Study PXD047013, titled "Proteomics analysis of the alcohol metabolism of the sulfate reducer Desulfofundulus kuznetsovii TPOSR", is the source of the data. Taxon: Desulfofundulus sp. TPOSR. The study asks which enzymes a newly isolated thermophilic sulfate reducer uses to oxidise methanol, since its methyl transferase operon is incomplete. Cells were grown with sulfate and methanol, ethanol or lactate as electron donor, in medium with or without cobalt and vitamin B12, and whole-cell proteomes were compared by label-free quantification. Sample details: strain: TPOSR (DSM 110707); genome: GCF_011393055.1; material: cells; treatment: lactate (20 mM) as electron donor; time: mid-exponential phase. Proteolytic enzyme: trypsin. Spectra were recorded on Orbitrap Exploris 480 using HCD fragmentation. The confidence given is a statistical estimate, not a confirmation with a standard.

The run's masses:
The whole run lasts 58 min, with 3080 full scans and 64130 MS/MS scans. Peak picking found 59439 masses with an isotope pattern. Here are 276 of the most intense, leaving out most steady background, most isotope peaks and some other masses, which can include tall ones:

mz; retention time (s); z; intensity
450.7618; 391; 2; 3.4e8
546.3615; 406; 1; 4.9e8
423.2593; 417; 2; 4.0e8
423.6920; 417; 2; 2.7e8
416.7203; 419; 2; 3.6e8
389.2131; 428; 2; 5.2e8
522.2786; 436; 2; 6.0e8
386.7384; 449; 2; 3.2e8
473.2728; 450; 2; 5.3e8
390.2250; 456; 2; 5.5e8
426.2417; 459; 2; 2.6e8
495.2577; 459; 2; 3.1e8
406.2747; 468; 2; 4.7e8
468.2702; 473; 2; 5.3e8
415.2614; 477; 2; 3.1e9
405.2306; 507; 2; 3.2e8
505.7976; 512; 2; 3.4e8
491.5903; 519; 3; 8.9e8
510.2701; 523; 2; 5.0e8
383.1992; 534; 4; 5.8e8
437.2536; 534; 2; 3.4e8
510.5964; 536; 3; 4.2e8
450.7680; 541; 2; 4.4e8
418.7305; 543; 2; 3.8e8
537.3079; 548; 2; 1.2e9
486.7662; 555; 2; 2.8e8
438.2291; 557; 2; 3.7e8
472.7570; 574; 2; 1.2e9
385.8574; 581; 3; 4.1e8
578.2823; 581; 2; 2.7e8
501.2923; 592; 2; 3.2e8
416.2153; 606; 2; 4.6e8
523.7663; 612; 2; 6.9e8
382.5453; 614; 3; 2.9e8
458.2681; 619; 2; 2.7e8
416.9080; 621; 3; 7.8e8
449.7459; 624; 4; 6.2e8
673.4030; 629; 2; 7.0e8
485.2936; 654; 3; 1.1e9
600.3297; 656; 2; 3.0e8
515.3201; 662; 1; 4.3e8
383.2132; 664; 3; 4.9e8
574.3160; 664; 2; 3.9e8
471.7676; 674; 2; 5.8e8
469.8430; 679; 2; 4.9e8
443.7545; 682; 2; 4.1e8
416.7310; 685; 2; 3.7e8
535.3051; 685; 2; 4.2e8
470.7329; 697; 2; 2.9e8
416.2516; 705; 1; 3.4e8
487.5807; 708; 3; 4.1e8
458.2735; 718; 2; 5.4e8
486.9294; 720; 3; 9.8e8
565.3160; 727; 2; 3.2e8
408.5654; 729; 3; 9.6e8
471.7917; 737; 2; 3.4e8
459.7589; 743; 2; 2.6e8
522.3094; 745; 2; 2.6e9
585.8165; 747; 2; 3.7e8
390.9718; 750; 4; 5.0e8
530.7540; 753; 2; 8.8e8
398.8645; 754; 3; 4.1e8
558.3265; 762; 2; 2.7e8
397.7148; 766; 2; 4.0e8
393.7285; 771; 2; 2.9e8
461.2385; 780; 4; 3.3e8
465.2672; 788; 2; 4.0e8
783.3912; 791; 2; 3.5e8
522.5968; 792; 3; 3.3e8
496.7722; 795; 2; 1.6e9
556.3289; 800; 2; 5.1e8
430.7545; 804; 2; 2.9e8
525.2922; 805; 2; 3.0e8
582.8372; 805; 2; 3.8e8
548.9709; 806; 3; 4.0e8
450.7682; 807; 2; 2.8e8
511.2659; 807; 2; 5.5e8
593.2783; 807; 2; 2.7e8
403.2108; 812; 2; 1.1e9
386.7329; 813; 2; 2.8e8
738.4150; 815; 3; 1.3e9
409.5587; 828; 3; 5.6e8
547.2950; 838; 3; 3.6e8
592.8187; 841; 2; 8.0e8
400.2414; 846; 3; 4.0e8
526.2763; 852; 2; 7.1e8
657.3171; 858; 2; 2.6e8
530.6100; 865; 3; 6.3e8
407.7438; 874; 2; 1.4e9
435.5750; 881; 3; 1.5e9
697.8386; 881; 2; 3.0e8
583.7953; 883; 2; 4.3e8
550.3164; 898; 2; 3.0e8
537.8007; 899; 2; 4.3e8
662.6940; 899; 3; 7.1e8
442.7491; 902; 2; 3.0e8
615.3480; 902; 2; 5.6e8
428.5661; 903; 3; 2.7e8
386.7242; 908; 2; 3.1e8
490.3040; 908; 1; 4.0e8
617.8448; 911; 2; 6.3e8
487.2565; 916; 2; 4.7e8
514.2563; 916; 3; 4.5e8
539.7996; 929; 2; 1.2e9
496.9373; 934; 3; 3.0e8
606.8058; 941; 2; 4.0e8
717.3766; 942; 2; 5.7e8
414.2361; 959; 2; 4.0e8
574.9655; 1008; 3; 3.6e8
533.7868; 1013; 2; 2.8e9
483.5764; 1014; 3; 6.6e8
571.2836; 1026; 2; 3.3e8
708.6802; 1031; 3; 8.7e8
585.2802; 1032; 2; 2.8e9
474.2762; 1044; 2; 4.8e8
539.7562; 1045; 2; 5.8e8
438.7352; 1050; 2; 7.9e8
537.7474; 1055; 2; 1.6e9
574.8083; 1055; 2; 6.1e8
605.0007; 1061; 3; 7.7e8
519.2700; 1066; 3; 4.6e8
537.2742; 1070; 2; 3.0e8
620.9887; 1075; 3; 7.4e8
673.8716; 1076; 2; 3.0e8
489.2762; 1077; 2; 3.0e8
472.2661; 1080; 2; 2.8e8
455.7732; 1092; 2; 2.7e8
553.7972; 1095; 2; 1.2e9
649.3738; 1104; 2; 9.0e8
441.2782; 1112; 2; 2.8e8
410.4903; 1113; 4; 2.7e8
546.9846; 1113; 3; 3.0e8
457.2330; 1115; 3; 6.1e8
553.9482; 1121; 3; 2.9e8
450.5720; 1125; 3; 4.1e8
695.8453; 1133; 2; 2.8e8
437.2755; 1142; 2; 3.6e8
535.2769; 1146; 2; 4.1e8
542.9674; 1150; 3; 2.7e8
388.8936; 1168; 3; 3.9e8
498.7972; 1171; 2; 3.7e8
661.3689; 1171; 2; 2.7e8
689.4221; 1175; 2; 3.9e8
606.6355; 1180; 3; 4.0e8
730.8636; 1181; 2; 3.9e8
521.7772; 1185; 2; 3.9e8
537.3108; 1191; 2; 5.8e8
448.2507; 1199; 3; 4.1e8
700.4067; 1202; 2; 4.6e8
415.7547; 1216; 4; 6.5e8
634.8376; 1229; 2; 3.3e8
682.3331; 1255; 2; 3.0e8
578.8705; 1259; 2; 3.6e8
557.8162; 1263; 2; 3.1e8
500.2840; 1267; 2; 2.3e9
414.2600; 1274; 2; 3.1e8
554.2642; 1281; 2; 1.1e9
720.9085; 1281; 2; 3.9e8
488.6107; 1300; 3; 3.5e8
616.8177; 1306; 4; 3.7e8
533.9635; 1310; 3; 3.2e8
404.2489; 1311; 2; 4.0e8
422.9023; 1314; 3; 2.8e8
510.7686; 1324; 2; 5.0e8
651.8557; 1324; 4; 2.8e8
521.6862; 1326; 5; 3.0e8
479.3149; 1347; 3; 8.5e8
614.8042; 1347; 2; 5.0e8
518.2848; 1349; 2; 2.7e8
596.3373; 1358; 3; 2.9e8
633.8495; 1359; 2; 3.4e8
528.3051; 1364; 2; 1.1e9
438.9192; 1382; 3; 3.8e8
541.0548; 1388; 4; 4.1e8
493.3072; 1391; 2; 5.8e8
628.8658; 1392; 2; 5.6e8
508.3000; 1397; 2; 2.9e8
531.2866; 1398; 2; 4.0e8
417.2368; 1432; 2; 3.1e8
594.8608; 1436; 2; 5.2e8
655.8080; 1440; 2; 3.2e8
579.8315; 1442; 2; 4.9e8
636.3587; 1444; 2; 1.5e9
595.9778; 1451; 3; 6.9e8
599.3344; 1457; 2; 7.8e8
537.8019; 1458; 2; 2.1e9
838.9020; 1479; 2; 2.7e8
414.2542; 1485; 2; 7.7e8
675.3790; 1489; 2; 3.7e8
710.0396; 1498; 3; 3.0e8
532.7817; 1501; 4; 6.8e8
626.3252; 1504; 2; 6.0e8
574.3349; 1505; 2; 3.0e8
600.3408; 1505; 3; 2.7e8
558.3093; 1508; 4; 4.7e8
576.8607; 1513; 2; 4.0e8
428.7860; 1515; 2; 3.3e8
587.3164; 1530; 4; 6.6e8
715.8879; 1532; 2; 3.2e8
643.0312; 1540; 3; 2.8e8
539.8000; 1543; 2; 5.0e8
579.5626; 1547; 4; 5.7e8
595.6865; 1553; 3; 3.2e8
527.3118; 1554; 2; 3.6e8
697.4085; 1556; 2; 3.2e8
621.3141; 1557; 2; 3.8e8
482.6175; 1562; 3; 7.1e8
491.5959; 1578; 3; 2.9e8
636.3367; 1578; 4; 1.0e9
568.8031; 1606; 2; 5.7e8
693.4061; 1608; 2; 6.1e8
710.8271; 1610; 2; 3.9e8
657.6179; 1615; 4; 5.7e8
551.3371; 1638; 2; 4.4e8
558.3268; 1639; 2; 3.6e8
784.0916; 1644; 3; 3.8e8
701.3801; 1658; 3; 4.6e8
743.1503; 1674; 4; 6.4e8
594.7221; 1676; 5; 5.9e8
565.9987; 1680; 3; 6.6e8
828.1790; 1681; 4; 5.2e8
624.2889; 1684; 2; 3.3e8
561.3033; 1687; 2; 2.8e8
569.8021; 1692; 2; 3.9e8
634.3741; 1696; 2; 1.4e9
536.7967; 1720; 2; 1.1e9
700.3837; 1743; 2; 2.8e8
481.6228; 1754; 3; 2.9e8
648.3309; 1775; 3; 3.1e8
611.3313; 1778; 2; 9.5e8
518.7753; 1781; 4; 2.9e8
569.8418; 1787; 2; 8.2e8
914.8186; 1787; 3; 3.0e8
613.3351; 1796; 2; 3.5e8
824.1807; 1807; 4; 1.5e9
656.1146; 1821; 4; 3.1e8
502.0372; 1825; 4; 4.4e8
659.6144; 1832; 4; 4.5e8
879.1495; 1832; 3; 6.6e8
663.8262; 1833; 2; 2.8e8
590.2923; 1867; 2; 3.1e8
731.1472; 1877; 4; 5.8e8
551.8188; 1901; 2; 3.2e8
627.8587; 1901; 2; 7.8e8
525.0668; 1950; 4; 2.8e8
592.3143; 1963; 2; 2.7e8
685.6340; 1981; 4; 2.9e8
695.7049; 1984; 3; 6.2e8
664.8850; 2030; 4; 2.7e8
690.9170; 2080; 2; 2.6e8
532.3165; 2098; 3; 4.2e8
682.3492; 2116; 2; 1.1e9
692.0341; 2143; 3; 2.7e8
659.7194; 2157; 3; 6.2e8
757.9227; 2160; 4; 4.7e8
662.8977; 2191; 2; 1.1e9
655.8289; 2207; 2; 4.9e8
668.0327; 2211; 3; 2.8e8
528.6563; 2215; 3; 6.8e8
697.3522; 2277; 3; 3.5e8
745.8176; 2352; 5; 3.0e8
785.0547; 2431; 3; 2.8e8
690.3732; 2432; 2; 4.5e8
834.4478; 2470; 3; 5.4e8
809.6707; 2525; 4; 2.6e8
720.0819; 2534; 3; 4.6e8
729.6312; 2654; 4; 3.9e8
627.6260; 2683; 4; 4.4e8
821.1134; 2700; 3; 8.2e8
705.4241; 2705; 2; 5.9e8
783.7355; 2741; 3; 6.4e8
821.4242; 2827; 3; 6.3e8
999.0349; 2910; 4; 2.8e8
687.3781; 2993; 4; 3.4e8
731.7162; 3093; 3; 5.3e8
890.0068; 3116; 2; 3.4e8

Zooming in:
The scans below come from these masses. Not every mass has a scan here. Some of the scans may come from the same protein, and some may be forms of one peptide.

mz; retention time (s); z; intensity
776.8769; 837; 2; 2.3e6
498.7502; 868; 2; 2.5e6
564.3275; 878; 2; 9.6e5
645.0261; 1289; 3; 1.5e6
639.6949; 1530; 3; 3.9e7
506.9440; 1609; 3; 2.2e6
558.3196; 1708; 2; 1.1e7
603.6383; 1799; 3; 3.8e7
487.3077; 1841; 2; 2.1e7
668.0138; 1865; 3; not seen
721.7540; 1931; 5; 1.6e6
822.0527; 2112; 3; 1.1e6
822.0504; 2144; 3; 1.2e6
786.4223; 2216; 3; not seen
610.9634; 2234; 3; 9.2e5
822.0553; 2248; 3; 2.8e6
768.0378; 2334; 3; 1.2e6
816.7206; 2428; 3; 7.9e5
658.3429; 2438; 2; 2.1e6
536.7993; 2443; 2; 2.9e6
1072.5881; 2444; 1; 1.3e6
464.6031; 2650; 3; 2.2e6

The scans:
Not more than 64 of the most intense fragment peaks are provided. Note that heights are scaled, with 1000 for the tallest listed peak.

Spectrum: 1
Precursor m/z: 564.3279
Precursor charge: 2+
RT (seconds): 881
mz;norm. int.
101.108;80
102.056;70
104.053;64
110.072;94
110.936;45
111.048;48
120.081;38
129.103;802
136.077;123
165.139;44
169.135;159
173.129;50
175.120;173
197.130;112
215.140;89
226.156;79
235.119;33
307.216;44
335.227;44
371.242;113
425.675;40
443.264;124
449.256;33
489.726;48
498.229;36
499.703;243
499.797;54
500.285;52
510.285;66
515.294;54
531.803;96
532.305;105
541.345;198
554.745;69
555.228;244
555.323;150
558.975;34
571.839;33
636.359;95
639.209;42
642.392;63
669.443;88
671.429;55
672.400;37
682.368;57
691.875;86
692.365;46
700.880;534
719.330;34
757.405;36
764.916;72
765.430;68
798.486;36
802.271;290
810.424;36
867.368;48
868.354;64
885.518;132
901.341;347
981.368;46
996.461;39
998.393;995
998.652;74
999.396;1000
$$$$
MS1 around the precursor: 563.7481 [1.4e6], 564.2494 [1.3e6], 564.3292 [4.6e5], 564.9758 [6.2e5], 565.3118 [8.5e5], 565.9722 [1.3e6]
Candidates:
  ELSEKGIPVR (near certain)
Annotated peaks: imm. K = 101.11 | a1 = 102.06 | y1 = 175.12 | a2 = 215.14 | y6²⁺ = 335.23 | y3 = 371.24 | y8²⁺ = 443.26 | y9²⁺ = 499.80 | y5 = 541.35 | parent-H2O²⁺ = 555.32 | y6 = 669.44 | b7 = 757.41 | y7 = 798.49 | y8 = 885.52

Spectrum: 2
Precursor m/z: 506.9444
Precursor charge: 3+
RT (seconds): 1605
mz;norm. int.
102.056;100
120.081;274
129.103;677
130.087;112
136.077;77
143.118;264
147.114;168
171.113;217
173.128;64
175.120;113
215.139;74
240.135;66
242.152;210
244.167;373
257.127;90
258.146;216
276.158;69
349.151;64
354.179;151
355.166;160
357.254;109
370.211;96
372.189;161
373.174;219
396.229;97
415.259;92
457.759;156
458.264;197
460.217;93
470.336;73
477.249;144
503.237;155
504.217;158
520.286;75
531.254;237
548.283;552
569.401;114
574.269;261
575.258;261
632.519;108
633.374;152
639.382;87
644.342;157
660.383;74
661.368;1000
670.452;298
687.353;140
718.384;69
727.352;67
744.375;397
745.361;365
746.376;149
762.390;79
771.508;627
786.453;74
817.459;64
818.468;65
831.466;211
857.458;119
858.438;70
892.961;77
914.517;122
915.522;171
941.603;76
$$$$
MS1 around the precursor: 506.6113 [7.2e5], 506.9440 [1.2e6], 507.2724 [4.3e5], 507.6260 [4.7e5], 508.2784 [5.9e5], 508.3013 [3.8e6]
Candidates:
  KYNAAIIGLAMN(-17.03)EK (toss-up)
Annotated peaks: imm. E = 102.06 | y1-H2O = 129.10 | y1-NH3 = 130.09 | imm. Y = 136.08 | y1 = 147.11 | int. GLA = 242.15 | int. NAA = 257.13 | y2-H2O = 258.15 | y2 = 276.16 | int. YNA = 349.15 | y3-H2O = 355.17 | int. NAAI = 370.21 | y3 = 373.17 | b4-NH3 = 460.22 | b4 = 477.25 | y4 = 504.22 | b5-NH3 = 531.25 | b5 = 548.28 | y5 = 575.26 | a6 = 633.37 | b6-NH3 = 644.34 | b6 = 661.37 | y13-NH3²⁺ = 687.35 | y7-H2O = 727.35 | y7 = 745.36 | b8 = 831.47 | y8 = 858.44

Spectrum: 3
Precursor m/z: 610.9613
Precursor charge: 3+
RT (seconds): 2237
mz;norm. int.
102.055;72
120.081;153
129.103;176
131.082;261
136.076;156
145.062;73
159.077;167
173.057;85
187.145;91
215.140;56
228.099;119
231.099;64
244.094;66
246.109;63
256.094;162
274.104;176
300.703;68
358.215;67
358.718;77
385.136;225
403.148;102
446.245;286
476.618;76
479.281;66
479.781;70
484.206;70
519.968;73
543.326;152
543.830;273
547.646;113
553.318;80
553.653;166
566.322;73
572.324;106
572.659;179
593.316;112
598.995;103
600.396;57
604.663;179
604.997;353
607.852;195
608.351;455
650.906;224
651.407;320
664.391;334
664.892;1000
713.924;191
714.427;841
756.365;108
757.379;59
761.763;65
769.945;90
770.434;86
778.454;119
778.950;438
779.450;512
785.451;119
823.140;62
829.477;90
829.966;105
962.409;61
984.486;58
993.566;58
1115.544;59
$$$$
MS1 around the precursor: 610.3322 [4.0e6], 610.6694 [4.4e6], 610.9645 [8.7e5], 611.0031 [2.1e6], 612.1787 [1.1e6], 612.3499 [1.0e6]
Candidates:
  SADQWKMDIYFPMAK (near certain)
Annotated peaks: imm. F = 120.08 | y1-H2O = 129.10 | a2 = 131.08 | imm. Y = 136.08 | b2 = 159.08 | a3 = 246.11 | b3-H2O = 256.09 | b3 = 274.10 | b4-NH3 = 385.14 | y4 = 446.25 | y5 = 593.32 | y6 = 756.37 | b8 = 962.41 | y8 = 984.49 | y9 = 1115.54

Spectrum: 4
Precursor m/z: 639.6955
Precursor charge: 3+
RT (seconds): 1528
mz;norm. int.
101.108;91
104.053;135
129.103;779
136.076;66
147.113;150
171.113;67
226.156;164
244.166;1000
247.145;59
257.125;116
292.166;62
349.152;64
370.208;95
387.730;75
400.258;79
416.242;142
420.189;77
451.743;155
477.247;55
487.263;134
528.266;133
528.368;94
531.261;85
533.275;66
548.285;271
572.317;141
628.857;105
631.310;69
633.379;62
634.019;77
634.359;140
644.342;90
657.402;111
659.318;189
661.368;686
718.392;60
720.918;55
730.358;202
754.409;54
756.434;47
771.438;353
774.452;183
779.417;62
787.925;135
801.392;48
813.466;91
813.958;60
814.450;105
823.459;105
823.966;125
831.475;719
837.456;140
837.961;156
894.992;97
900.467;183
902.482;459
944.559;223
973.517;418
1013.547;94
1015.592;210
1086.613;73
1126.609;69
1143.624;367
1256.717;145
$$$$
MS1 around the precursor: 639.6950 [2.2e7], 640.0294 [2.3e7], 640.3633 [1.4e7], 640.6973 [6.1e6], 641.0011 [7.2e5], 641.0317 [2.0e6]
Candidates:
  KYNAAIIGLAMNEKGVPK (near certain)
Annotated peaks: a1 = 101.11 | imm. M = 104.05 | y1-H2O = 129.10 | imm. Y = 136.08 | y1 = 147.11 | int. IG = 171.11 | y2-H2O = 226.16 | y2 = 244.17 | int. NAA = 257.13 | b2 = 292.17 | int. YNA = 349.15 | int. NAAI = 370.21 | b7²⁺ = 387.73 | y4 = 400.26 | b8²⁺ = 416.24 | int. YNAA = 420.19 | y8²⁺ = 451.74 | b4 = 477.25 | y9²⁺ = 487.26 | b5-NH3 = 531.26 | b5 = 548.29 | y11²⁺ = 572.32 | y12²⁺ = 628.86 | a6 = 633.38 | parent-NH3³⁺ = 634.02 | parent-NH3³⁺+i = 634.36 | b6-NH3 = 644.34 | y6 = 657.40 | b6 = 661.37 | y14²⁺ = 720.92 | y7-NH3 = 754.41 | y15²⁺ = 756.43 | y7 = 771.44 | b7 = 774.45 | b15-NH3²⁺ = 779.42 | b15²⁺ = 787.93 | y16²⁺ = 813.47 | b8-NH3 = 814.45 | b8 = 831.48 | b16²⁺ = 837.46 | b16²⁺+i = 837.96 | y17²⁺ = 894.99 | y8 = 902.48 | b9 = 944.56 | y9 = 973.52 | b10 = 1015.59 | y11 = 1143.62 | y12 = 1256.72

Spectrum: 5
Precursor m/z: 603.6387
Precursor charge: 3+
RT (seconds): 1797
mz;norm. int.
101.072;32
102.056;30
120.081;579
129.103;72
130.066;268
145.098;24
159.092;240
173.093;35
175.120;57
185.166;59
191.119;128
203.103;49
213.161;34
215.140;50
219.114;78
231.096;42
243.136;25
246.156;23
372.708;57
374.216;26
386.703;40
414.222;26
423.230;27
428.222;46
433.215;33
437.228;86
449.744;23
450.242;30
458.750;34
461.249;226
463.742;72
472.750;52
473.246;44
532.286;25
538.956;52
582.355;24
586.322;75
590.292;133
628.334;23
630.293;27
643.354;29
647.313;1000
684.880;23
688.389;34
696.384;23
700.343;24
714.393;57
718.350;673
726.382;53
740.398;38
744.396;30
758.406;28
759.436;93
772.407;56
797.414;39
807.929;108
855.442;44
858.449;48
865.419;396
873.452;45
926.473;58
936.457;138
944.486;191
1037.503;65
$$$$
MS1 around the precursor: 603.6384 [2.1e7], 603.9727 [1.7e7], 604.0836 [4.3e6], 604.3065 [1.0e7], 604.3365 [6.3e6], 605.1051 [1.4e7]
Candidates: none found

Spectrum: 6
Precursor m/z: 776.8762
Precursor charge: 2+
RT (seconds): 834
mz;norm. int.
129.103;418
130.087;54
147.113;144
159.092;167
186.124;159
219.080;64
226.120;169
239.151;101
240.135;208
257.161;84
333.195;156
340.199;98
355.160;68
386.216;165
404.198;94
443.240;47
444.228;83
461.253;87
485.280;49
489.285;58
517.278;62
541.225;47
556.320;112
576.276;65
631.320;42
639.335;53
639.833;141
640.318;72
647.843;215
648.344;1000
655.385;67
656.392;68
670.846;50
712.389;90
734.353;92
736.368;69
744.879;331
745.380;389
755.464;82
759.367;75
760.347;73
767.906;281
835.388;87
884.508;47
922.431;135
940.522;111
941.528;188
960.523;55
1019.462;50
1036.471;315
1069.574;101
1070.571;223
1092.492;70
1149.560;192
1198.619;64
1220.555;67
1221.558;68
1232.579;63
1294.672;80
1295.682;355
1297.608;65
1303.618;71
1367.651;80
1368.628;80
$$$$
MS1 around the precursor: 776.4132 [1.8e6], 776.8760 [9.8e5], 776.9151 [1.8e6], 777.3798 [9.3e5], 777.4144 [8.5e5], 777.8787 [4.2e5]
Candidates:
  GKAM(+15.99)INSTSADQWK (near certain)
Annotated peaks: y1-H2O = 129.10 | y1-NH3 = 130.09 | y1 = 147.11 | imm. W = 159.09 | b2 = 186.12 | b3-H2O = 239.15 | b3-NH3 = 240.14 | b3 = 257.16 | y2 = 333.20 | b4-CH4SO = 340.20 | b4 = 404.20 | y3-H2O = 443.24 | y3-NH3 = 444.23 | y3 = 461.25 | a5 = 489.29 | b5 = 517.28 | y4 = 576.28 | b6 = 631.32 | y6 = 734.35 | parent-CH4SO²⁺ = 744.88 | parent-CH4SO²⁺+i = 745.38 | y7 = 835.39 | y8 = 922.43 | y9-NH3 = 1019.46 | y9 = 1036.47 | b11 = 1092.49 | y10 = 1149.56 | b12 = 1220.56 | b12+i = 1221.56 | y12 = 1367.65
Probably mixed in: EKPQEGEVVAVGPGR, 2+, precursor 776.41. Ions: y4 = 386.22 | y6 = 556.32 | y10 = 940.52 | y11 = 1069.57 | y13 = 1294.67

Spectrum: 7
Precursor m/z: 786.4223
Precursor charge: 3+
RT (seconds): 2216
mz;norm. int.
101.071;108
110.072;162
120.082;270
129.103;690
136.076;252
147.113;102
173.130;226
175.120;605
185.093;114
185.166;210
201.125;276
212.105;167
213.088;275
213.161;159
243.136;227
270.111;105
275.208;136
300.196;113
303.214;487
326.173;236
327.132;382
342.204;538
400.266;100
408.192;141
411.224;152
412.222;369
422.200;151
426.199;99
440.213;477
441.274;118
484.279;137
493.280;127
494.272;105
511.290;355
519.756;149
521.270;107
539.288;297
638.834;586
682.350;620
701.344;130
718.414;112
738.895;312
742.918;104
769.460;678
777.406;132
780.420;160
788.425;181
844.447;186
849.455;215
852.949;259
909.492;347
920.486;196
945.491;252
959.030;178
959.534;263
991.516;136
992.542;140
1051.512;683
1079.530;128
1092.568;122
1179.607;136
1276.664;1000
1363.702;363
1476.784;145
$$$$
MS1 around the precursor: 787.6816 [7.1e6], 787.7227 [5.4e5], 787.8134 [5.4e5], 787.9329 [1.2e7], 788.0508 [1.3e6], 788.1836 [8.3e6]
Candidates: no peptide assigned

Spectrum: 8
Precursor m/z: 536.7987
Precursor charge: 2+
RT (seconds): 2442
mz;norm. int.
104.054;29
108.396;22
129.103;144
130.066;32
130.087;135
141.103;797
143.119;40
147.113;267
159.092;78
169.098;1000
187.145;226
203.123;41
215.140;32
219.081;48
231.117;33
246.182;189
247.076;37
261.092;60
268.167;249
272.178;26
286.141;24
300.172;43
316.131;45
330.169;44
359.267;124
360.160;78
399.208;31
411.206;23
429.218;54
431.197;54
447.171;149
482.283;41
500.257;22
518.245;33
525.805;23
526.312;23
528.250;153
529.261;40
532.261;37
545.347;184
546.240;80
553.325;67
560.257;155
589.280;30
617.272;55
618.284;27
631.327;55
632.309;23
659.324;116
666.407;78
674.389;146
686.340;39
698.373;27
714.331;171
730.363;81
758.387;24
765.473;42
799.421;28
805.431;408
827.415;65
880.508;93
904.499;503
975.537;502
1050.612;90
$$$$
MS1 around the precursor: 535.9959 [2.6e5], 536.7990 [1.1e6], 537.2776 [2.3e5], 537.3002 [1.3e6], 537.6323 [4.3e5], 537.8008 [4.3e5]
Candidates:
  PAVMEWLVK (near certain)
Annotated peaks: imm. M = 104.05 | y1-H2O = 129.10 | y1-NH3 = 130.09 | a2 = 141.10 | y1 = 147.11 | imm. W = 159.09 | b2 = 169.10 | int. VM-CO = 203.12 | int. VM = 231.12 | y2 = 246.18 | int. ME = 261.09 | b3 = 268.17 | int. WL-CO = 272.18 | int. WL = 300.17 | int. EW = 316.13 | y3 = 359.27 | int. VME = 360.16 | b4 = 399.21 | int. EWL-H2O = 411.21 | int. EWL = 429.22 | int. AVME = 431.20 | int. MEW = 447.17 | a5 = 500.26 | b5 = 528.25 | y4 = 545.35 | int. VMEW = 546.24 | int. MEWL = 560.26 | y5 = 674.39 | a6 = 686.34 | b6 = 714.33 | a7 = 799.42 | y6 = 805.43 | b7 = 827.42 | y7 = 904.50 | y8 = 975.54

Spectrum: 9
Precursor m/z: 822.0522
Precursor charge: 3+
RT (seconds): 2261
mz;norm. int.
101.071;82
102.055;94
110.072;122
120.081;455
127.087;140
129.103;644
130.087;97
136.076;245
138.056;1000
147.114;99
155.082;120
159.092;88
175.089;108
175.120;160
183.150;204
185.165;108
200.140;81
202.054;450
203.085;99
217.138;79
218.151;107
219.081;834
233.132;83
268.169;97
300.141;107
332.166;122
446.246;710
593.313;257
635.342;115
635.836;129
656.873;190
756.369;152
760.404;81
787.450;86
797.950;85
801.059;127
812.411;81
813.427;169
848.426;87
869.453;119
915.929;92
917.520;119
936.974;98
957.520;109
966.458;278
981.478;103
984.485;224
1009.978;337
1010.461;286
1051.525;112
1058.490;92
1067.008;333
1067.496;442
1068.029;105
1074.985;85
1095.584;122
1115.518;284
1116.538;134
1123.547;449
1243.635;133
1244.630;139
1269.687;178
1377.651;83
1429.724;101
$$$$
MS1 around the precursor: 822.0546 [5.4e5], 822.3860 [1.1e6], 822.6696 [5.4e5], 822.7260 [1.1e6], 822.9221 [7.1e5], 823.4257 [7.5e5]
Relative to scan 3, the neutral mass is about 633.27 Da heavier. Shared peaks include that scan's y4, y5, y6 and y8.
Candidates:
  AM(+15.99)INSTSADQWKMDIYFPMAK (near certain)
Annotated peaks: imm. Q = 101.07 | imm. F = 120.08 | y1-H2O = 129.10 | y1-NH3 = 130.09 | imm. Y = 136.08 | y1 = 147.11 | b2-CH4SO = 155.08 | imm. W = 159.09 | y2-H2O = 200.14 | int. MA = 203.09 | y2 = 218.15 | b2 = 219.08 | b3-CH4SO = 268.17 | int. PMA = 300.14 | b3 = 332.17 | y4 = 446.25 | y5 = 593.31 | y6 = 756.37 | y7 = 869.45 | y15²⁺ = 915.93 | y16²⁺ = 966.46 | y8 = 984.49 | y17²⁺ = 1009.98 | b18²⁺ = 1058.49 | y18²⁺ = 1067.01 | y9 = 1115.52 | y19²⁺ = 1123.55 | y10 = 1243.64 | y10+i = 1244.63 | y11 = 1429.72

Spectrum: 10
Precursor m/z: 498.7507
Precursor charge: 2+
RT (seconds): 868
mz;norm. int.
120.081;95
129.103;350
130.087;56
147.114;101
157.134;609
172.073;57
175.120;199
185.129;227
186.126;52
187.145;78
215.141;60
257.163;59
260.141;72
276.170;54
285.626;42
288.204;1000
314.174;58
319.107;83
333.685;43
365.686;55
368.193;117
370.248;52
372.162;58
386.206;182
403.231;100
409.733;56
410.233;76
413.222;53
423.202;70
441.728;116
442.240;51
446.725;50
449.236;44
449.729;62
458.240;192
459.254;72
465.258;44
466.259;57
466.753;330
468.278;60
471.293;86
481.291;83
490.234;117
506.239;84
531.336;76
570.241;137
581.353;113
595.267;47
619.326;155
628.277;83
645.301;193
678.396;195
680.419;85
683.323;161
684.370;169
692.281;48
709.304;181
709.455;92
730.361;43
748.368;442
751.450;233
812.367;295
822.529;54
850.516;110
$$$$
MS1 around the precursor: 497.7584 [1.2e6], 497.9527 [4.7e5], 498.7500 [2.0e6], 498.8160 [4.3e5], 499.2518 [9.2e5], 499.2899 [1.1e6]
Candidates:
  NGM(+15.99)FKDIR (near certain)
Annotated peaks: imm. F = 120.08 | b2 = 172.07 | y1 = 175.12 | y4-H2O²⁺ = 257.16 | y2 = 288.20 | b3 = 319.11 | y3-NH3 = 386.21 | y3 = 403.23 | y7-CH4SO²⁺ = 409.73 | y6²⁺ = 413.22 | y7²⁺ = 441.73 | parent-CH4SO²⁺ = 466.75 | parent-NH3²⁺ = 490.23 | b6-CH4SO = 645.30 | y5 = 678.40 | b6-NH3 = 692.28 | b6 = 709.30

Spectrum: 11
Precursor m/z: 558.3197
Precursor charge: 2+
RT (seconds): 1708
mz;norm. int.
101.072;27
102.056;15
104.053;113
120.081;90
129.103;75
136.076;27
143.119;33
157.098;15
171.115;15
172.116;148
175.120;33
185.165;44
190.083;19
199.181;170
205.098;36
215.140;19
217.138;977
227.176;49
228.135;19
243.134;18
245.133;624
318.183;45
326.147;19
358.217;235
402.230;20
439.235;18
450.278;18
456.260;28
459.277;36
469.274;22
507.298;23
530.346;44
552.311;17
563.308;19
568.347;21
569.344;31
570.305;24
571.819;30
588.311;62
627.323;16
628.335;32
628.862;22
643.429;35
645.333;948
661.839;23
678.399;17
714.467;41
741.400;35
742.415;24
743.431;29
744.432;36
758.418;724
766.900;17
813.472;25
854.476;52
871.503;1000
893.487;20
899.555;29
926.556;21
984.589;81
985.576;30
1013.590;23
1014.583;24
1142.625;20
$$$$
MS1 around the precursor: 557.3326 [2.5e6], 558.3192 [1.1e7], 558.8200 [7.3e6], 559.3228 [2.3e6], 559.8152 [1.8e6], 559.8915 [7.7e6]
Candidates:
  MILIGERING (near certain)
Annotated peaks: imm. E = 102.06 | imm. M = 104.05 | int. IG-CO = 143.12 | int. IG = 171.12 | y2 = 190.08 | int. IL-CO = 199.18 | a2 = 217.14 | int. IL = 227.18 | int. IN = 228.14 | b2 = 245.13 | b3 = 358.22 | int. IGER = 456.26 | y5-H2O = 570.31 | y5 = 588.31 | y6-H2O = 627.32 | y6 = 645.33 | y7 = 758.42 | b7 = 813.47 | y8-NH3 = 854.48 | y8 = 871.50 | b8 = 926.56 | y9 = 984.59

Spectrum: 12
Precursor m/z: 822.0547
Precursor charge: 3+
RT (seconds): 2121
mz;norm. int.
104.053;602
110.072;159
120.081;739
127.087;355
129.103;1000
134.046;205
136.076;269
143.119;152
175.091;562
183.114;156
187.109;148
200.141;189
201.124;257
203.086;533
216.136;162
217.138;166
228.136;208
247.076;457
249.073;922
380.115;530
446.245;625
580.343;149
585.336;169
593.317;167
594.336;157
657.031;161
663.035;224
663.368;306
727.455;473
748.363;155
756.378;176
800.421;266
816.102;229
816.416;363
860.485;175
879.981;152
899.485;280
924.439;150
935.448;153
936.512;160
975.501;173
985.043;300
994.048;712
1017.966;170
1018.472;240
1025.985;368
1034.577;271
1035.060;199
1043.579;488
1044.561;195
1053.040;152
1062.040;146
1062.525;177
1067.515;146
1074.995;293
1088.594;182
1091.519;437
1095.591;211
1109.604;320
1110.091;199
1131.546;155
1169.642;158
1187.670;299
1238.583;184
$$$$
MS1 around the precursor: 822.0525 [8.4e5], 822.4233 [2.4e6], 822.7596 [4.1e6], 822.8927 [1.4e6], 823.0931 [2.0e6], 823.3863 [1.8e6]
The same precursor as scan 9, but 2 min earlier. A modification may sit on another residue here, which would move the fragments between the two sites. The peaks in common include that scan's y4, y5 and y6.
Candidates:
  AMINSTSADQWKM(+15.99)DIYFPMAK (very likely)
Annotated peaks: imm. M = 104.05 | imm. F = 120.08 | y1-H2O = 129.10 | imm. Y = 136.08 | a2 = 175.09 | y2-H2O = 200.14 | y2-NH3 = 201.12 | b2 = 203.09 | y4 = 446.25 | y5 = 593.32 | y6 = 756.38 | y17²⁺ = 1017.97 | y17²⁺+i = 1018.47 | y18²⁺ = 1075.00 | y19²⁺ = 1131.55

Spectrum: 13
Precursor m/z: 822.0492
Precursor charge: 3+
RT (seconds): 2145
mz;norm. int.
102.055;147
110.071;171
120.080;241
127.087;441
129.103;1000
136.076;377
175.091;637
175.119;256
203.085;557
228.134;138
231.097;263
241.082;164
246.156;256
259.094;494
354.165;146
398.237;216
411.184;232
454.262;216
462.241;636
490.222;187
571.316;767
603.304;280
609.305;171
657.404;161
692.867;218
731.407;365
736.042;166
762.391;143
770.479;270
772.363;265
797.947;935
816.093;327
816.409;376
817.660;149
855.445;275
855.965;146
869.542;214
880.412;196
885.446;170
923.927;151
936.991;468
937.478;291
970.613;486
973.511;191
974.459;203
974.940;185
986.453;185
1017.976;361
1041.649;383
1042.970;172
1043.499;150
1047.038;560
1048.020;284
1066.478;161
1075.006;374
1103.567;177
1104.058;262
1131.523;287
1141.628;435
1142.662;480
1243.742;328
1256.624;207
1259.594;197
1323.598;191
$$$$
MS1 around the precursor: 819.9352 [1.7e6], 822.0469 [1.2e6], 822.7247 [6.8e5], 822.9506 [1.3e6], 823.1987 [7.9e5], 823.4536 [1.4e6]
The same precursor as scan 12 and at about the same time. A modification may sit on another residue here, which would move the fragments between the two sites. Shared peaks include scan 12's b2, y17²⁺ and y18²⁺.
Candidates:
  AMINSTSADQWKMDIYFPM(+15.99)AK (near certain)
Annotated peaks: imm. F = 120.08 | y1-H2O = 129.10 | imm. Y = 136.08 | a2 = 175.09 | b2 = 203.09 | y4-CH4SO = 398.24 | y4 = 462.24 | y5 = 609.31 | y6 = 772.36 | y14²⁺ = 880.41 | y7 = 885.45 | y15²⁺ = 923.93 | y16²⁺ = 974.46 | y17²⁺ = 1017.98 | y18-NH3²⁺ = 1066.48 | y18²⁺ = 1075.01 | y9 = 1131.52 | y10 = 1259.59

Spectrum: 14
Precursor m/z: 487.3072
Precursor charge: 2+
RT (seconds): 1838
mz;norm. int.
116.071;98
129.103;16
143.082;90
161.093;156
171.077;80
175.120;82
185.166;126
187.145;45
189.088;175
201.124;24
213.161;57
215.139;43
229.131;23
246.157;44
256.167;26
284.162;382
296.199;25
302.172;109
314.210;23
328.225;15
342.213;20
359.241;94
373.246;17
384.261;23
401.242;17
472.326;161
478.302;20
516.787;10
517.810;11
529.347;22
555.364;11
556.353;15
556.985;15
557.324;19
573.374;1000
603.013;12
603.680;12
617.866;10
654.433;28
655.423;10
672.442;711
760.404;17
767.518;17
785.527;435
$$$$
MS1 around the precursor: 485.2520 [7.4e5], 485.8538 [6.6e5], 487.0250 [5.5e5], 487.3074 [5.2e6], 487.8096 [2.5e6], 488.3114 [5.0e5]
Candidates:
  STLVTLLAR (near certain)
Annotated peaks: a2 = 161.09 | b2-H2O = 171.08 | y1 = 175.12 | int. LV-CO = 185.17 | int. TL-CO = 187.15 | b2 = 189.09 | int. VT = 201.12 | int. LV = 213.16 | int. TL = 215.14 | y2-NH3 = 229.13 | y2 = 246.16 | b3-H2O = 284.16 | int. TLV-H2O = 296.20 | b3 = 302.17 | int. TLV = 314.21 | int. TLL = 328.23 | y3-NH3 = 342.21 | y3 = 359.24 | a4 = 373.25 | y7-H2O²⁺ = 384.26 | b4 = 401.24 | y4 = 472.33 | parent-H2O²⁺ = 478.30 | y5-H2O = 555.36 | y5-NH3 = 556.35 | y5 = 573.37 | y6-H2O = 654.43 | y6-NH3 = 655.42 | y6 = 672.44 | y7-H2O = 767.52 | y7 = 785.53

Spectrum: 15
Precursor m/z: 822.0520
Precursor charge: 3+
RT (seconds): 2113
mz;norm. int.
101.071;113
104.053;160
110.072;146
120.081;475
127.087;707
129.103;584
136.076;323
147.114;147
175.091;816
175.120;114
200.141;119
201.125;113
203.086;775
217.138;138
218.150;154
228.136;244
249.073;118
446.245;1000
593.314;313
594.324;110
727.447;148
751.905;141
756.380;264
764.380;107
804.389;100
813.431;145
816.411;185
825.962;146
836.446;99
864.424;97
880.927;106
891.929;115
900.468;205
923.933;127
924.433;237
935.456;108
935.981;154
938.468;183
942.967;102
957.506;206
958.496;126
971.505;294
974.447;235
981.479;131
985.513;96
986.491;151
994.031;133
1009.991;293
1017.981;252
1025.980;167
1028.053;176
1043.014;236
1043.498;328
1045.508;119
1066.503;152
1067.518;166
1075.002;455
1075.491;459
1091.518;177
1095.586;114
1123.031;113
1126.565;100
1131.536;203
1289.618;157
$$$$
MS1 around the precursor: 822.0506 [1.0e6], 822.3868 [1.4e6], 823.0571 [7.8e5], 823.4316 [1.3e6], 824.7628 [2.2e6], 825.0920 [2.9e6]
Same precursor as scan 9, but 2 min earlier. A modification may sit on another residue here, which would move the fragments between the two sites. Shared peaks include scan 9's y1, y2, y4, y5 and y6.
Candidates:
  AMINSTSADQWKM(+15.99)DIYFPMAK (near certain)
Annotated peaks: imm. Q = 101.07 | imm. M = 104.05 | imm. F = 120.08 | y1-H2O = 129.10 | imm. Y = 136.08 | y1 = 147.11 | a2 = 175.09 | y2-H2O = 200.14 | y2-NH3 = 201.13 | b2 = 203.09 | y2 = 218.15 | int. IN = 228.14 | y4 = 446.25 | y5 = 593.31 | y6 = 756.38 | y15-CH4SO²⁺ = 891.93 | y15²⁺ = 923.93 | y15²⁺+i = 924.43 | y16²⁺ = 974.45 | y17²⁺ = 1017.98 | y18²⁺ = 1075.00 | y19-NH3²⁺ = 1123.03 | y9 = 1131.54

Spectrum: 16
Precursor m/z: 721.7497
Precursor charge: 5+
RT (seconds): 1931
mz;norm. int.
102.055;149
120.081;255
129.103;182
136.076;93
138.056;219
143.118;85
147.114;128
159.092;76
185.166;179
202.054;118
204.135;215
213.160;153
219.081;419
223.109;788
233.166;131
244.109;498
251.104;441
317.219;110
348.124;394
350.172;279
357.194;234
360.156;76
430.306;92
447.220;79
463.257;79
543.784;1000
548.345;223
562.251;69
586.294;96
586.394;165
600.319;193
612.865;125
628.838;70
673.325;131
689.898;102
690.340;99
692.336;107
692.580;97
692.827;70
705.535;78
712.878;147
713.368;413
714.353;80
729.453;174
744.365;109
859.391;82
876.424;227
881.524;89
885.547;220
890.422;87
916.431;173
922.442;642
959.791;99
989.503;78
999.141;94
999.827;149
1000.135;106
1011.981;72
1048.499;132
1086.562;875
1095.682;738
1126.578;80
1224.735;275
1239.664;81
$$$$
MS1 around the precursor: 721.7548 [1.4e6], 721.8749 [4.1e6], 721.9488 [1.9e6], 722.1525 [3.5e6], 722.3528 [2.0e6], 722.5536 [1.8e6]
Candidates: no confident match
A peptide near this m/z would explain some peaks: AM(+15.99)EPLGVEAVIIGK, 2+, precursor 721.90. Ions: y1 = 147.11 | y2 = 204.14 | b2 = 219.08 | y3 = 317.22 | b3 = 348.12 | y4 = 430.31 | b7 = 714.35 | y7 = 729.45 | y11 = 1095.68 | b11 = 1126.58 | b12 = 1239.66

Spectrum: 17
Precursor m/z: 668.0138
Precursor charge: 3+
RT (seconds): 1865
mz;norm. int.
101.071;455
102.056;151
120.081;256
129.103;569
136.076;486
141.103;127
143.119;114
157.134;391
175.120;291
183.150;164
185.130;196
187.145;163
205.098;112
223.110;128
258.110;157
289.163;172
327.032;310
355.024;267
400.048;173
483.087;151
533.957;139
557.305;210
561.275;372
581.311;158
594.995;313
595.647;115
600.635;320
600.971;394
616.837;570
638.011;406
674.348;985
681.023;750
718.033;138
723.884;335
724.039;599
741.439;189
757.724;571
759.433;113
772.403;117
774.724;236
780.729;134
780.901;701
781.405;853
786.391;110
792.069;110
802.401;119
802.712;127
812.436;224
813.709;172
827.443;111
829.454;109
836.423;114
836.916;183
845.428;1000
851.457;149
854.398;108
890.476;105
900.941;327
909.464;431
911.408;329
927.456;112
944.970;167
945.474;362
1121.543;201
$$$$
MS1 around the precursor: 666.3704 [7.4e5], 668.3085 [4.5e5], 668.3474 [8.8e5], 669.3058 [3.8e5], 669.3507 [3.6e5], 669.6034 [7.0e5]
Candidates:
  LAQENVDAFLVMRPENR (near certain)
Annotated peaks: imm. Q = 101.07 | imm. E = 102.06 | imm. F = 120.08 | a2 = 157.13 | y1 = 175.12 | b2 = 185.13 | y2 = 289.16 | y9²⁺ = 581.31 | y10²⁺ = 616.84 | y11²⁺ = 674.35 | y12²⁺ = 723.88 | y13-NH3²⁺ = 772.40 | y13²⁺ = 780.90 | y13²⁺+i = 781.41 | y6 = 802.40 | y14-H2O²⁺ = 836.42 | y14-NH3²⁺ = 836.92 | y14²⁺ = 845.43 | y15-NH3²⁺ = 900.94 | y15²⁺ = 909.46 | y16²⁺ = 944.97 | y16²⁺+i = 945.47

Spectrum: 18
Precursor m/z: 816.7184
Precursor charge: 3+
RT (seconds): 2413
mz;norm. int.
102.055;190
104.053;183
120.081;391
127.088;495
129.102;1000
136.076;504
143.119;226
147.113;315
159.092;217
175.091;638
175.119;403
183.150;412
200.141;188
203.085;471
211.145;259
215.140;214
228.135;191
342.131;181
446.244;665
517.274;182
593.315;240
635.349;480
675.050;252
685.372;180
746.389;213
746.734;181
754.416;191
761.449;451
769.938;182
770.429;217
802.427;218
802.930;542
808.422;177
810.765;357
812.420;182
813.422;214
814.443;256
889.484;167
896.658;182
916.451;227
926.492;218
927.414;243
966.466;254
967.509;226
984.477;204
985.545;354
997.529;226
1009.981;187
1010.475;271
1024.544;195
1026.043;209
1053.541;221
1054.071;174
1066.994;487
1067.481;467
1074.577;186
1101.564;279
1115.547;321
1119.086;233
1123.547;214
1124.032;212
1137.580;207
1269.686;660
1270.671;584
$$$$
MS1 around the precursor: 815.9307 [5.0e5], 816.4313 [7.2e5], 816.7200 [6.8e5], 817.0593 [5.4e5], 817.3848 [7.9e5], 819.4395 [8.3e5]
Against scan 13, the neutral mass is about 15.99 Da lighter. Shared peaks include that scan's b2. Shifted by that mass, divided by the ion's charge: scan 13's y4 to 446.24, y5 to 593.32, y9 to 1115.55, y16²⁺ to 966.47, y17²⁺ to 1009.98.
Candidates:
  AMINSTSADQWKMDIYFPMAK (very likely)
Annotated peaks: imm. M = 104.05 | imm. F = 120.08 | y1-H2O = 129.10 | imm. Y = 136.08 | y1 = 147.11 | imm. W = 159.09 | a2 = 175.09 | y2-H2O = 200.14 | b2 = 203.09 | y4 = 446.24 | y5 = 593.32 | y16²⁺ = 966.47 | y8 = 984.48 | y17²⁺ = 1009.98 | y17²⁺+i = 1010.48 | y18²⁺ = 1066.99 | y9 = 1115.55 | y19²⁺ = 1123.55

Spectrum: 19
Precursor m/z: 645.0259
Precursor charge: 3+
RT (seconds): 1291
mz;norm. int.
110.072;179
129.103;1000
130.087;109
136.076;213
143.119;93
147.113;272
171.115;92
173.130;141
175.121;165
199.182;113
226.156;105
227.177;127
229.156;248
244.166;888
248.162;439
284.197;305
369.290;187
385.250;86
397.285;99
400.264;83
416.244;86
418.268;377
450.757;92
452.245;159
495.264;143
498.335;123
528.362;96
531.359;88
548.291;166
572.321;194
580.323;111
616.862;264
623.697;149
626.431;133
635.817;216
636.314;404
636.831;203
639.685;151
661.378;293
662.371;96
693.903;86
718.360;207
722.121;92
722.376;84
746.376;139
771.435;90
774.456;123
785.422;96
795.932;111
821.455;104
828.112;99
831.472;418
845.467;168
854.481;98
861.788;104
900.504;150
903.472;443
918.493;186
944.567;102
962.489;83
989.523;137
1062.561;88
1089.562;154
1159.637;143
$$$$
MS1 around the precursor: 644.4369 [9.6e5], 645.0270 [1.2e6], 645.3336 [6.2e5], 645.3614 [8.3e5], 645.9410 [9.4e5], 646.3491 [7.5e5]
Compared with scan 4, this peptide measures about 15.99 Da heavier. Shared peaks include that scan's b7, b8, b8²⁺, b9, y1, y2, y4 and y7. Moved by the same mass, divided by the ion's charge: scan 4's b15²⁺ to 795.93, b16²⁺ to 845.47, y8 to 918.49, y9 to 989.52, y9²⁺ to 495.26.
Candidates:
  KYNAAIIGLAM(+15.99)NEKGVPK (near certain)
Annotated peaks: y1-H2O = 129.10 | y1-NH3 = 130.09 | imm. Y = 136.08 | y1 = 147.11 | y2-H2O = 226.16 | y2 = 244.17 | int. IIGL = 397.29 | y4 = 400.26 | b8²⁺ = 416.24 | y9²⁺ = 495.26 | y5 = 528.36 | b5 = 548.29 | y11²⁺ = 580.32 | parent-CH4SO³⁺ = 623.70 | b6 = 661.38 | y7 = 771.44 | b7 = 774.46 | b15²⁺ = 795.93 | y16²⁺ = 821.46 | b8 = 831.47 | b16²⁺ = 845.47 | y8-CH4SO = 854.48 | y8 = 918.49 | b9 = 944.57 | y9 = 989.52 | y11 = 1159.64

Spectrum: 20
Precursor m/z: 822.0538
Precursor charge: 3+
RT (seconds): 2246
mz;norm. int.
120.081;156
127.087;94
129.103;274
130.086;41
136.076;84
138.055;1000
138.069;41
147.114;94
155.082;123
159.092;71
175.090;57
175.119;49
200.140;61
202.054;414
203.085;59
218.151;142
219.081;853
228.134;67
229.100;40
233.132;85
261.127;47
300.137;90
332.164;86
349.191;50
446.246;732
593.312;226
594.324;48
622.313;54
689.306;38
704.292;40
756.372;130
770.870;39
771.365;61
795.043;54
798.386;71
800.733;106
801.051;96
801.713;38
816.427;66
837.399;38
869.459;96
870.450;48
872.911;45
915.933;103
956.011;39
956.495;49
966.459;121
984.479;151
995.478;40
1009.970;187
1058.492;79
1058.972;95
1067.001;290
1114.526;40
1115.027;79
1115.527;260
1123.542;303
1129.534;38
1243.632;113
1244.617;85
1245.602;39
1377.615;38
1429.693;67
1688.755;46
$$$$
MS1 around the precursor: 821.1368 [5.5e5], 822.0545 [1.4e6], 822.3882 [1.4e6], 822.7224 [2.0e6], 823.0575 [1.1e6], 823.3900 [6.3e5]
The same precursor as scan 12, but 2 min later. A modification may sit on another residue here, which would move the fragments between the two sites. Shared peaks include scan 12's y4, y5 and y6.
Candidates:
  AM(+15.99)INSTSADQWKMDIYFPMAK (near certain)
Annotated peaks: imm. F = 120.08 | y1-H2O = 129.10 | y1-NH3 = 130.09 | imm. Y = 136.08 | y1 = 147.11 | b2-CH4SO = 155.08 | imm. W = 159.09 | int. MA-CO = 175.09 | y2-H2O = 200.14 | int. MA = 203.09 | y2 = 218.15 | b2 = 219.08 | int. IN = 228.13 | int. PM = 229.10 | int. M(+15.99)I-CO = 233.13 | int. M(+15.99)I = 261.13 | int. PMA = 300.14 | b3 = 332.16 | y3 = 349.19 | y4 = 446.25 | y5 = 593.31 | y10²⁺ = 622.31 | b7-NH3 = 704.29 | y6 = 756.37 | y12-NH3²⁺ = 770.87 | y12-NH3²⁺+i = 771.37 | y7 = 869.46 | y15²⁺ = 915.93 | y16²⁺ = 966.46 | y8 = 984.48 | b17²⁺ = 1009.97 | b18²⁺ = 1058.49 | y18²⁺ = 1067.00 | y19-H2O²⁺ = 1114.53 | y19-NH3²⁺ = 1115.03 | y9 = 1115.53 | y19²⁺ = 1123.54 | y10 = 1243.63 | y11 = 1429.69

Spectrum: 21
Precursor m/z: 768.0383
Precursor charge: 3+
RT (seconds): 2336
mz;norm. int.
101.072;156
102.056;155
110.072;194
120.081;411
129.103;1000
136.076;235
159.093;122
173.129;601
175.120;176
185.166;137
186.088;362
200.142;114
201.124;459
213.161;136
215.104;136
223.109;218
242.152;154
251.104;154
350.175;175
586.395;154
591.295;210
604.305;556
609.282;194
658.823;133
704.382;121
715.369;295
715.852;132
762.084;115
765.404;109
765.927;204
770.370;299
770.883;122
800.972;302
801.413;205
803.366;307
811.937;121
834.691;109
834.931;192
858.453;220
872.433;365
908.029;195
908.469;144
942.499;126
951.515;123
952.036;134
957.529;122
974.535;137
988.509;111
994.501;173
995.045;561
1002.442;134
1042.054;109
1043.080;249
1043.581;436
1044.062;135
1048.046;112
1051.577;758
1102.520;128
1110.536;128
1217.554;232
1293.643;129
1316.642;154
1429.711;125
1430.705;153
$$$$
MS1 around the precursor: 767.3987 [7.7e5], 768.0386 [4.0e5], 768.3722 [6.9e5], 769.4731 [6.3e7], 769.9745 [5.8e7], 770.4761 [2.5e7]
Candidates:
  VDQDEWVLVDTEAGVEHFGR with an M+1 precursor (very likely)
Annotated peaks: imm. Q = 101.07 | imm. E = 102.06 | imm. H = 110.07 | imm. F = 120.08 | imm. W = 159.09 | y1 = 175.12 | b2 = 215.10 | y11²⁺ = 609.28 | y12²⁺ = 658.82 | y13²⁺ = 715.37 | y7 = 801.41 | y8 = 872.43 | y10 = 1102.52 | y11 = 1217.55 | y12 = 1316.64 | y13 = 1429.71 | y13+i = 1430.71

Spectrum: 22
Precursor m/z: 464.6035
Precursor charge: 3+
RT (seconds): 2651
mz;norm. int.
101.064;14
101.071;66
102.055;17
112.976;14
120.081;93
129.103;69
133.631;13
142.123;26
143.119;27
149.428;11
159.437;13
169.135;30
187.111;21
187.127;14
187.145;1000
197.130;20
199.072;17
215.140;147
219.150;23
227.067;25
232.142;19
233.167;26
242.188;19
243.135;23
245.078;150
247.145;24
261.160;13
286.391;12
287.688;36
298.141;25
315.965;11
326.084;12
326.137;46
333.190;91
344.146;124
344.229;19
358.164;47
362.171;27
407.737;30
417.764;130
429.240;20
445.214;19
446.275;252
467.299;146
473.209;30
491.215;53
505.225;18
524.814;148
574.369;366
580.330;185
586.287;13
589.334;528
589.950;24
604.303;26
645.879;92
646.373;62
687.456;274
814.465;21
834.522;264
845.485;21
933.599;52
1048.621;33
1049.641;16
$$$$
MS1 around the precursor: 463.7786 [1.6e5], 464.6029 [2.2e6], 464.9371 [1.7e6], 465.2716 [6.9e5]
Candidates:
  TLEDVFLKLTGR (near certain)
Annotated peaks: imm. E = 102.06 | imm. F = 120.08 | a2 = 187.15 | b2-H2O = 197.13 | b2 = 215.14 | int. VF-CO = 219.15 | int. ED-H2O = 227.07 | y2 = 232.14 | int. FL-CO = 233.17 | int. LK = 242.19 | int. LE = 243.14 | int. ED = 245.08 | int. VF = 247.15 | int. FL = 261.16 | y5²⁺ = 287.69 | int. EDV-H2O = 326.14 | y3 = 333.19 | int. EDV = 344.15 | y6²⁺ = 344.23 | int. LED = 358.16 | int. DVF = 362.17 | y7²⁺ = 417.76 | y4 = 446.28 | y8²⁺ = 467.30 | int. EDVF = 491.22 | y9²⁺ = 524.81 | y5 = 574.37 | y10-H2O²⁺ = 580.33 | y10²⁺ = 589.33 | y11²⁺ = 645.88 | y6 = 687.46 | y7 = 834.52 | y8 = 933.60 | y9 = 1048.62

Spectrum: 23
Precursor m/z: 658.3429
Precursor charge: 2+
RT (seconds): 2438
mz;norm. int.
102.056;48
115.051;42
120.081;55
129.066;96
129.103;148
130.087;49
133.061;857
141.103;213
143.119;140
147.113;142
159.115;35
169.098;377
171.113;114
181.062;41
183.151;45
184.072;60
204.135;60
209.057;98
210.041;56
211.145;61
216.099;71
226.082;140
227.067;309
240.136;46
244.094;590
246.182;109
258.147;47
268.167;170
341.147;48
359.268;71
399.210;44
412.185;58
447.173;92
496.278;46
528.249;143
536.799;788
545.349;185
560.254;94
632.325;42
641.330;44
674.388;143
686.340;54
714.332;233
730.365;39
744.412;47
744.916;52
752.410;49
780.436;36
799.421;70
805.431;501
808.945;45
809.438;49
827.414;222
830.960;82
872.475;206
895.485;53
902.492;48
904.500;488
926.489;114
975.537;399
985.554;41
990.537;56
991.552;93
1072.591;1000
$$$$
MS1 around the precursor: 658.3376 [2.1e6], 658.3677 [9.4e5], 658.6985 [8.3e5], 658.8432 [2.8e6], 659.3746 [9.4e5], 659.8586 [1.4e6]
Compared with scan 8, the neutral mass is about 243.09 Da heavier. Shared peaks include that scan's y1, y2, y3, y4, y5, y6, y7 and y8. Shifted by that mass: scan 8's b2 to 412.19 (b4 here).
Candidates:
  DQPAVMEWLVK (near certain)
Annotated peaks: imm. E = 102.06 | y1-H2O = 129.10 | y1-NH3 = 130.09 | int. PA-CO = 141.10 | int. AV-CO = 143.12 | y1 = 147.11 | int. PA = 169.10 | int. AV = 171.11 | a2 = 216.10 | b2-H2O = 226.08 | b2-NH3 = 227.07 | b2 = 244.09 | y2 = 246.18 | int. PAV = 268.17 | b3 = 341.15 | y3 = 359.27 | int. PAVM = 399.21 | b4 = 412.19 | int. MEW = 447.17 | int. PAVME = 528.25 | y9²⁺ = 536.80 | y4 = 545.35 | int. MEWL = 560.25 | y5 = 674.39 | int. PAVMEW = 714.33 | y6 = 805.43 | y7 = 904.50 | y8 = 975.54 | y9 = 1072.59

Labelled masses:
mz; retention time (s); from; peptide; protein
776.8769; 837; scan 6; GKAM(+15.99)INSTSADQWK; Methyltetrahydrofolate--corrinoid methyltransferase (A0A6N7ISZ0)
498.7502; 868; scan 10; NGM(+15.99)FKDIR; Methyltetrahydrofolate--corrinoid methyltransferase (A0A6N7ISZ0)
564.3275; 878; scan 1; ELSEKGIPVR; CO dehydrogenase maturation factor (A0A1M6CSX7)
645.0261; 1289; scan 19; KYNAAIIGLAM(+15.99)NEKGVPK; Methyltetrahydrofolate--corrinoid methyltransferase (A0A6N7ISZ0)
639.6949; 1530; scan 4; KYNAAIIGLAMNEKGVPK; Methyltetrahydrofolate--corrinoid methyltransferase (A0A6N7ISZ0)
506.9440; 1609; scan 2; KYNAAIIGLAMN(-17.03)EK (only a guess); Methyltetrahydrofolate--corrinoid methyltransferase (A0A6N7ISZ0), if the peptide is right
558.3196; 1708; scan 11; MILIGERING; Methyltetrahydrofolate--corrinoid methyltransferase (A0A6N7ISZ0)
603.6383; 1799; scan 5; not assigned; -
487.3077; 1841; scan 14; STLVTLLAR; CO dehydrogenase maturation factor (A0A1M6CSX7)
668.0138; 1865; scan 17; LAQENVDAFLVMRPENR; Xaa-Pro aminopeptidase (A0A1M6GIC1)
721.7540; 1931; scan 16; not assigned; -
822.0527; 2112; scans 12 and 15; AMINSTSADQWKM(+15.99)DIYFPMAK; Methyltetrahydrofolate--corrinoid methyltransferase (A0A6N7ISZ0)
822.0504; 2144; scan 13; AMINSTSADQWKMDIYFPM(+15.99)AK; Methyltetrahydrofolate--corrinoid methyltransferase (A0A6N7ISZ0)
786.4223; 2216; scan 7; not assigned; -
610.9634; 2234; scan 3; SADQWKMDIYFPMAK; Methyltetrahydrofolate--corrinoid methyltransferase (A0A6N7ISZ0)
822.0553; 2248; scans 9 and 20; AM(+15.99)INSTSADQWKMDIYFPMAK; Methyltetrahydrofolate--corrinoid methyltransferase (A0A6N7ISZ0)
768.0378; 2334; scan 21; VDQDEWVLVDTEAGVEHFGR with an M+1 precursor; CO dehydrogenase maturation factor (A0A1M6CSX7)
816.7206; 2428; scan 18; AMINSTSADQWKMDIYFPMAK; Methyltetrahydrofolate--corrinoid methyltransferase (A0A6N7ISZ0)
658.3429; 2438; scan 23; DQPAVMEWLVK; Methyltetrahydrofolate--corrinoid methyltransferase (A0A6N7ISZ0)
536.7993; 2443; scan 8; PAVMEWLVK; Methyltetrahydrofolate--corrinoid methyltransferase (A0A6N7ISZ0)
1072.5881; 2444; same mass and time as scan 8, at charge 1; PAVMEWLVK; Methyltetrahydrofolate--corrinoid methyltransferase (A0A6N7ISZ0)
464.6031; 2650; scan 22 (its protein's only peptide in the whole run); TLEDVFLKLTGR; Lipooligosaccharide transport system ATP-binding protein (A0A1M6HMP5) (rests on one peptide)

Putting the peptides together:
- Scans 1, 14 and 21: 3 peptides of CO dehydrogenase maturation factor (SAMN02745219_00750, A0A1M6CSX7, Desulfofundulus thermosubterraneus). These scans cover residues 15-23, 137-156 and 211-220 of its 257 residues.
- Scans 3, 4, 6, 8, 9, 10, 11, 12, 13, 15, 18, 19, 20 and 23: 8 peptides of Methyltetrahydrofolate--corrinoid methyltransferase (GFC01_12460, A0A6N7ISZ0, Desulfofundulus thermobenzoicus). These scans cover residues 1-16, 54-64 and 93-133 of its 264 residues. Scan 2 may belong here too.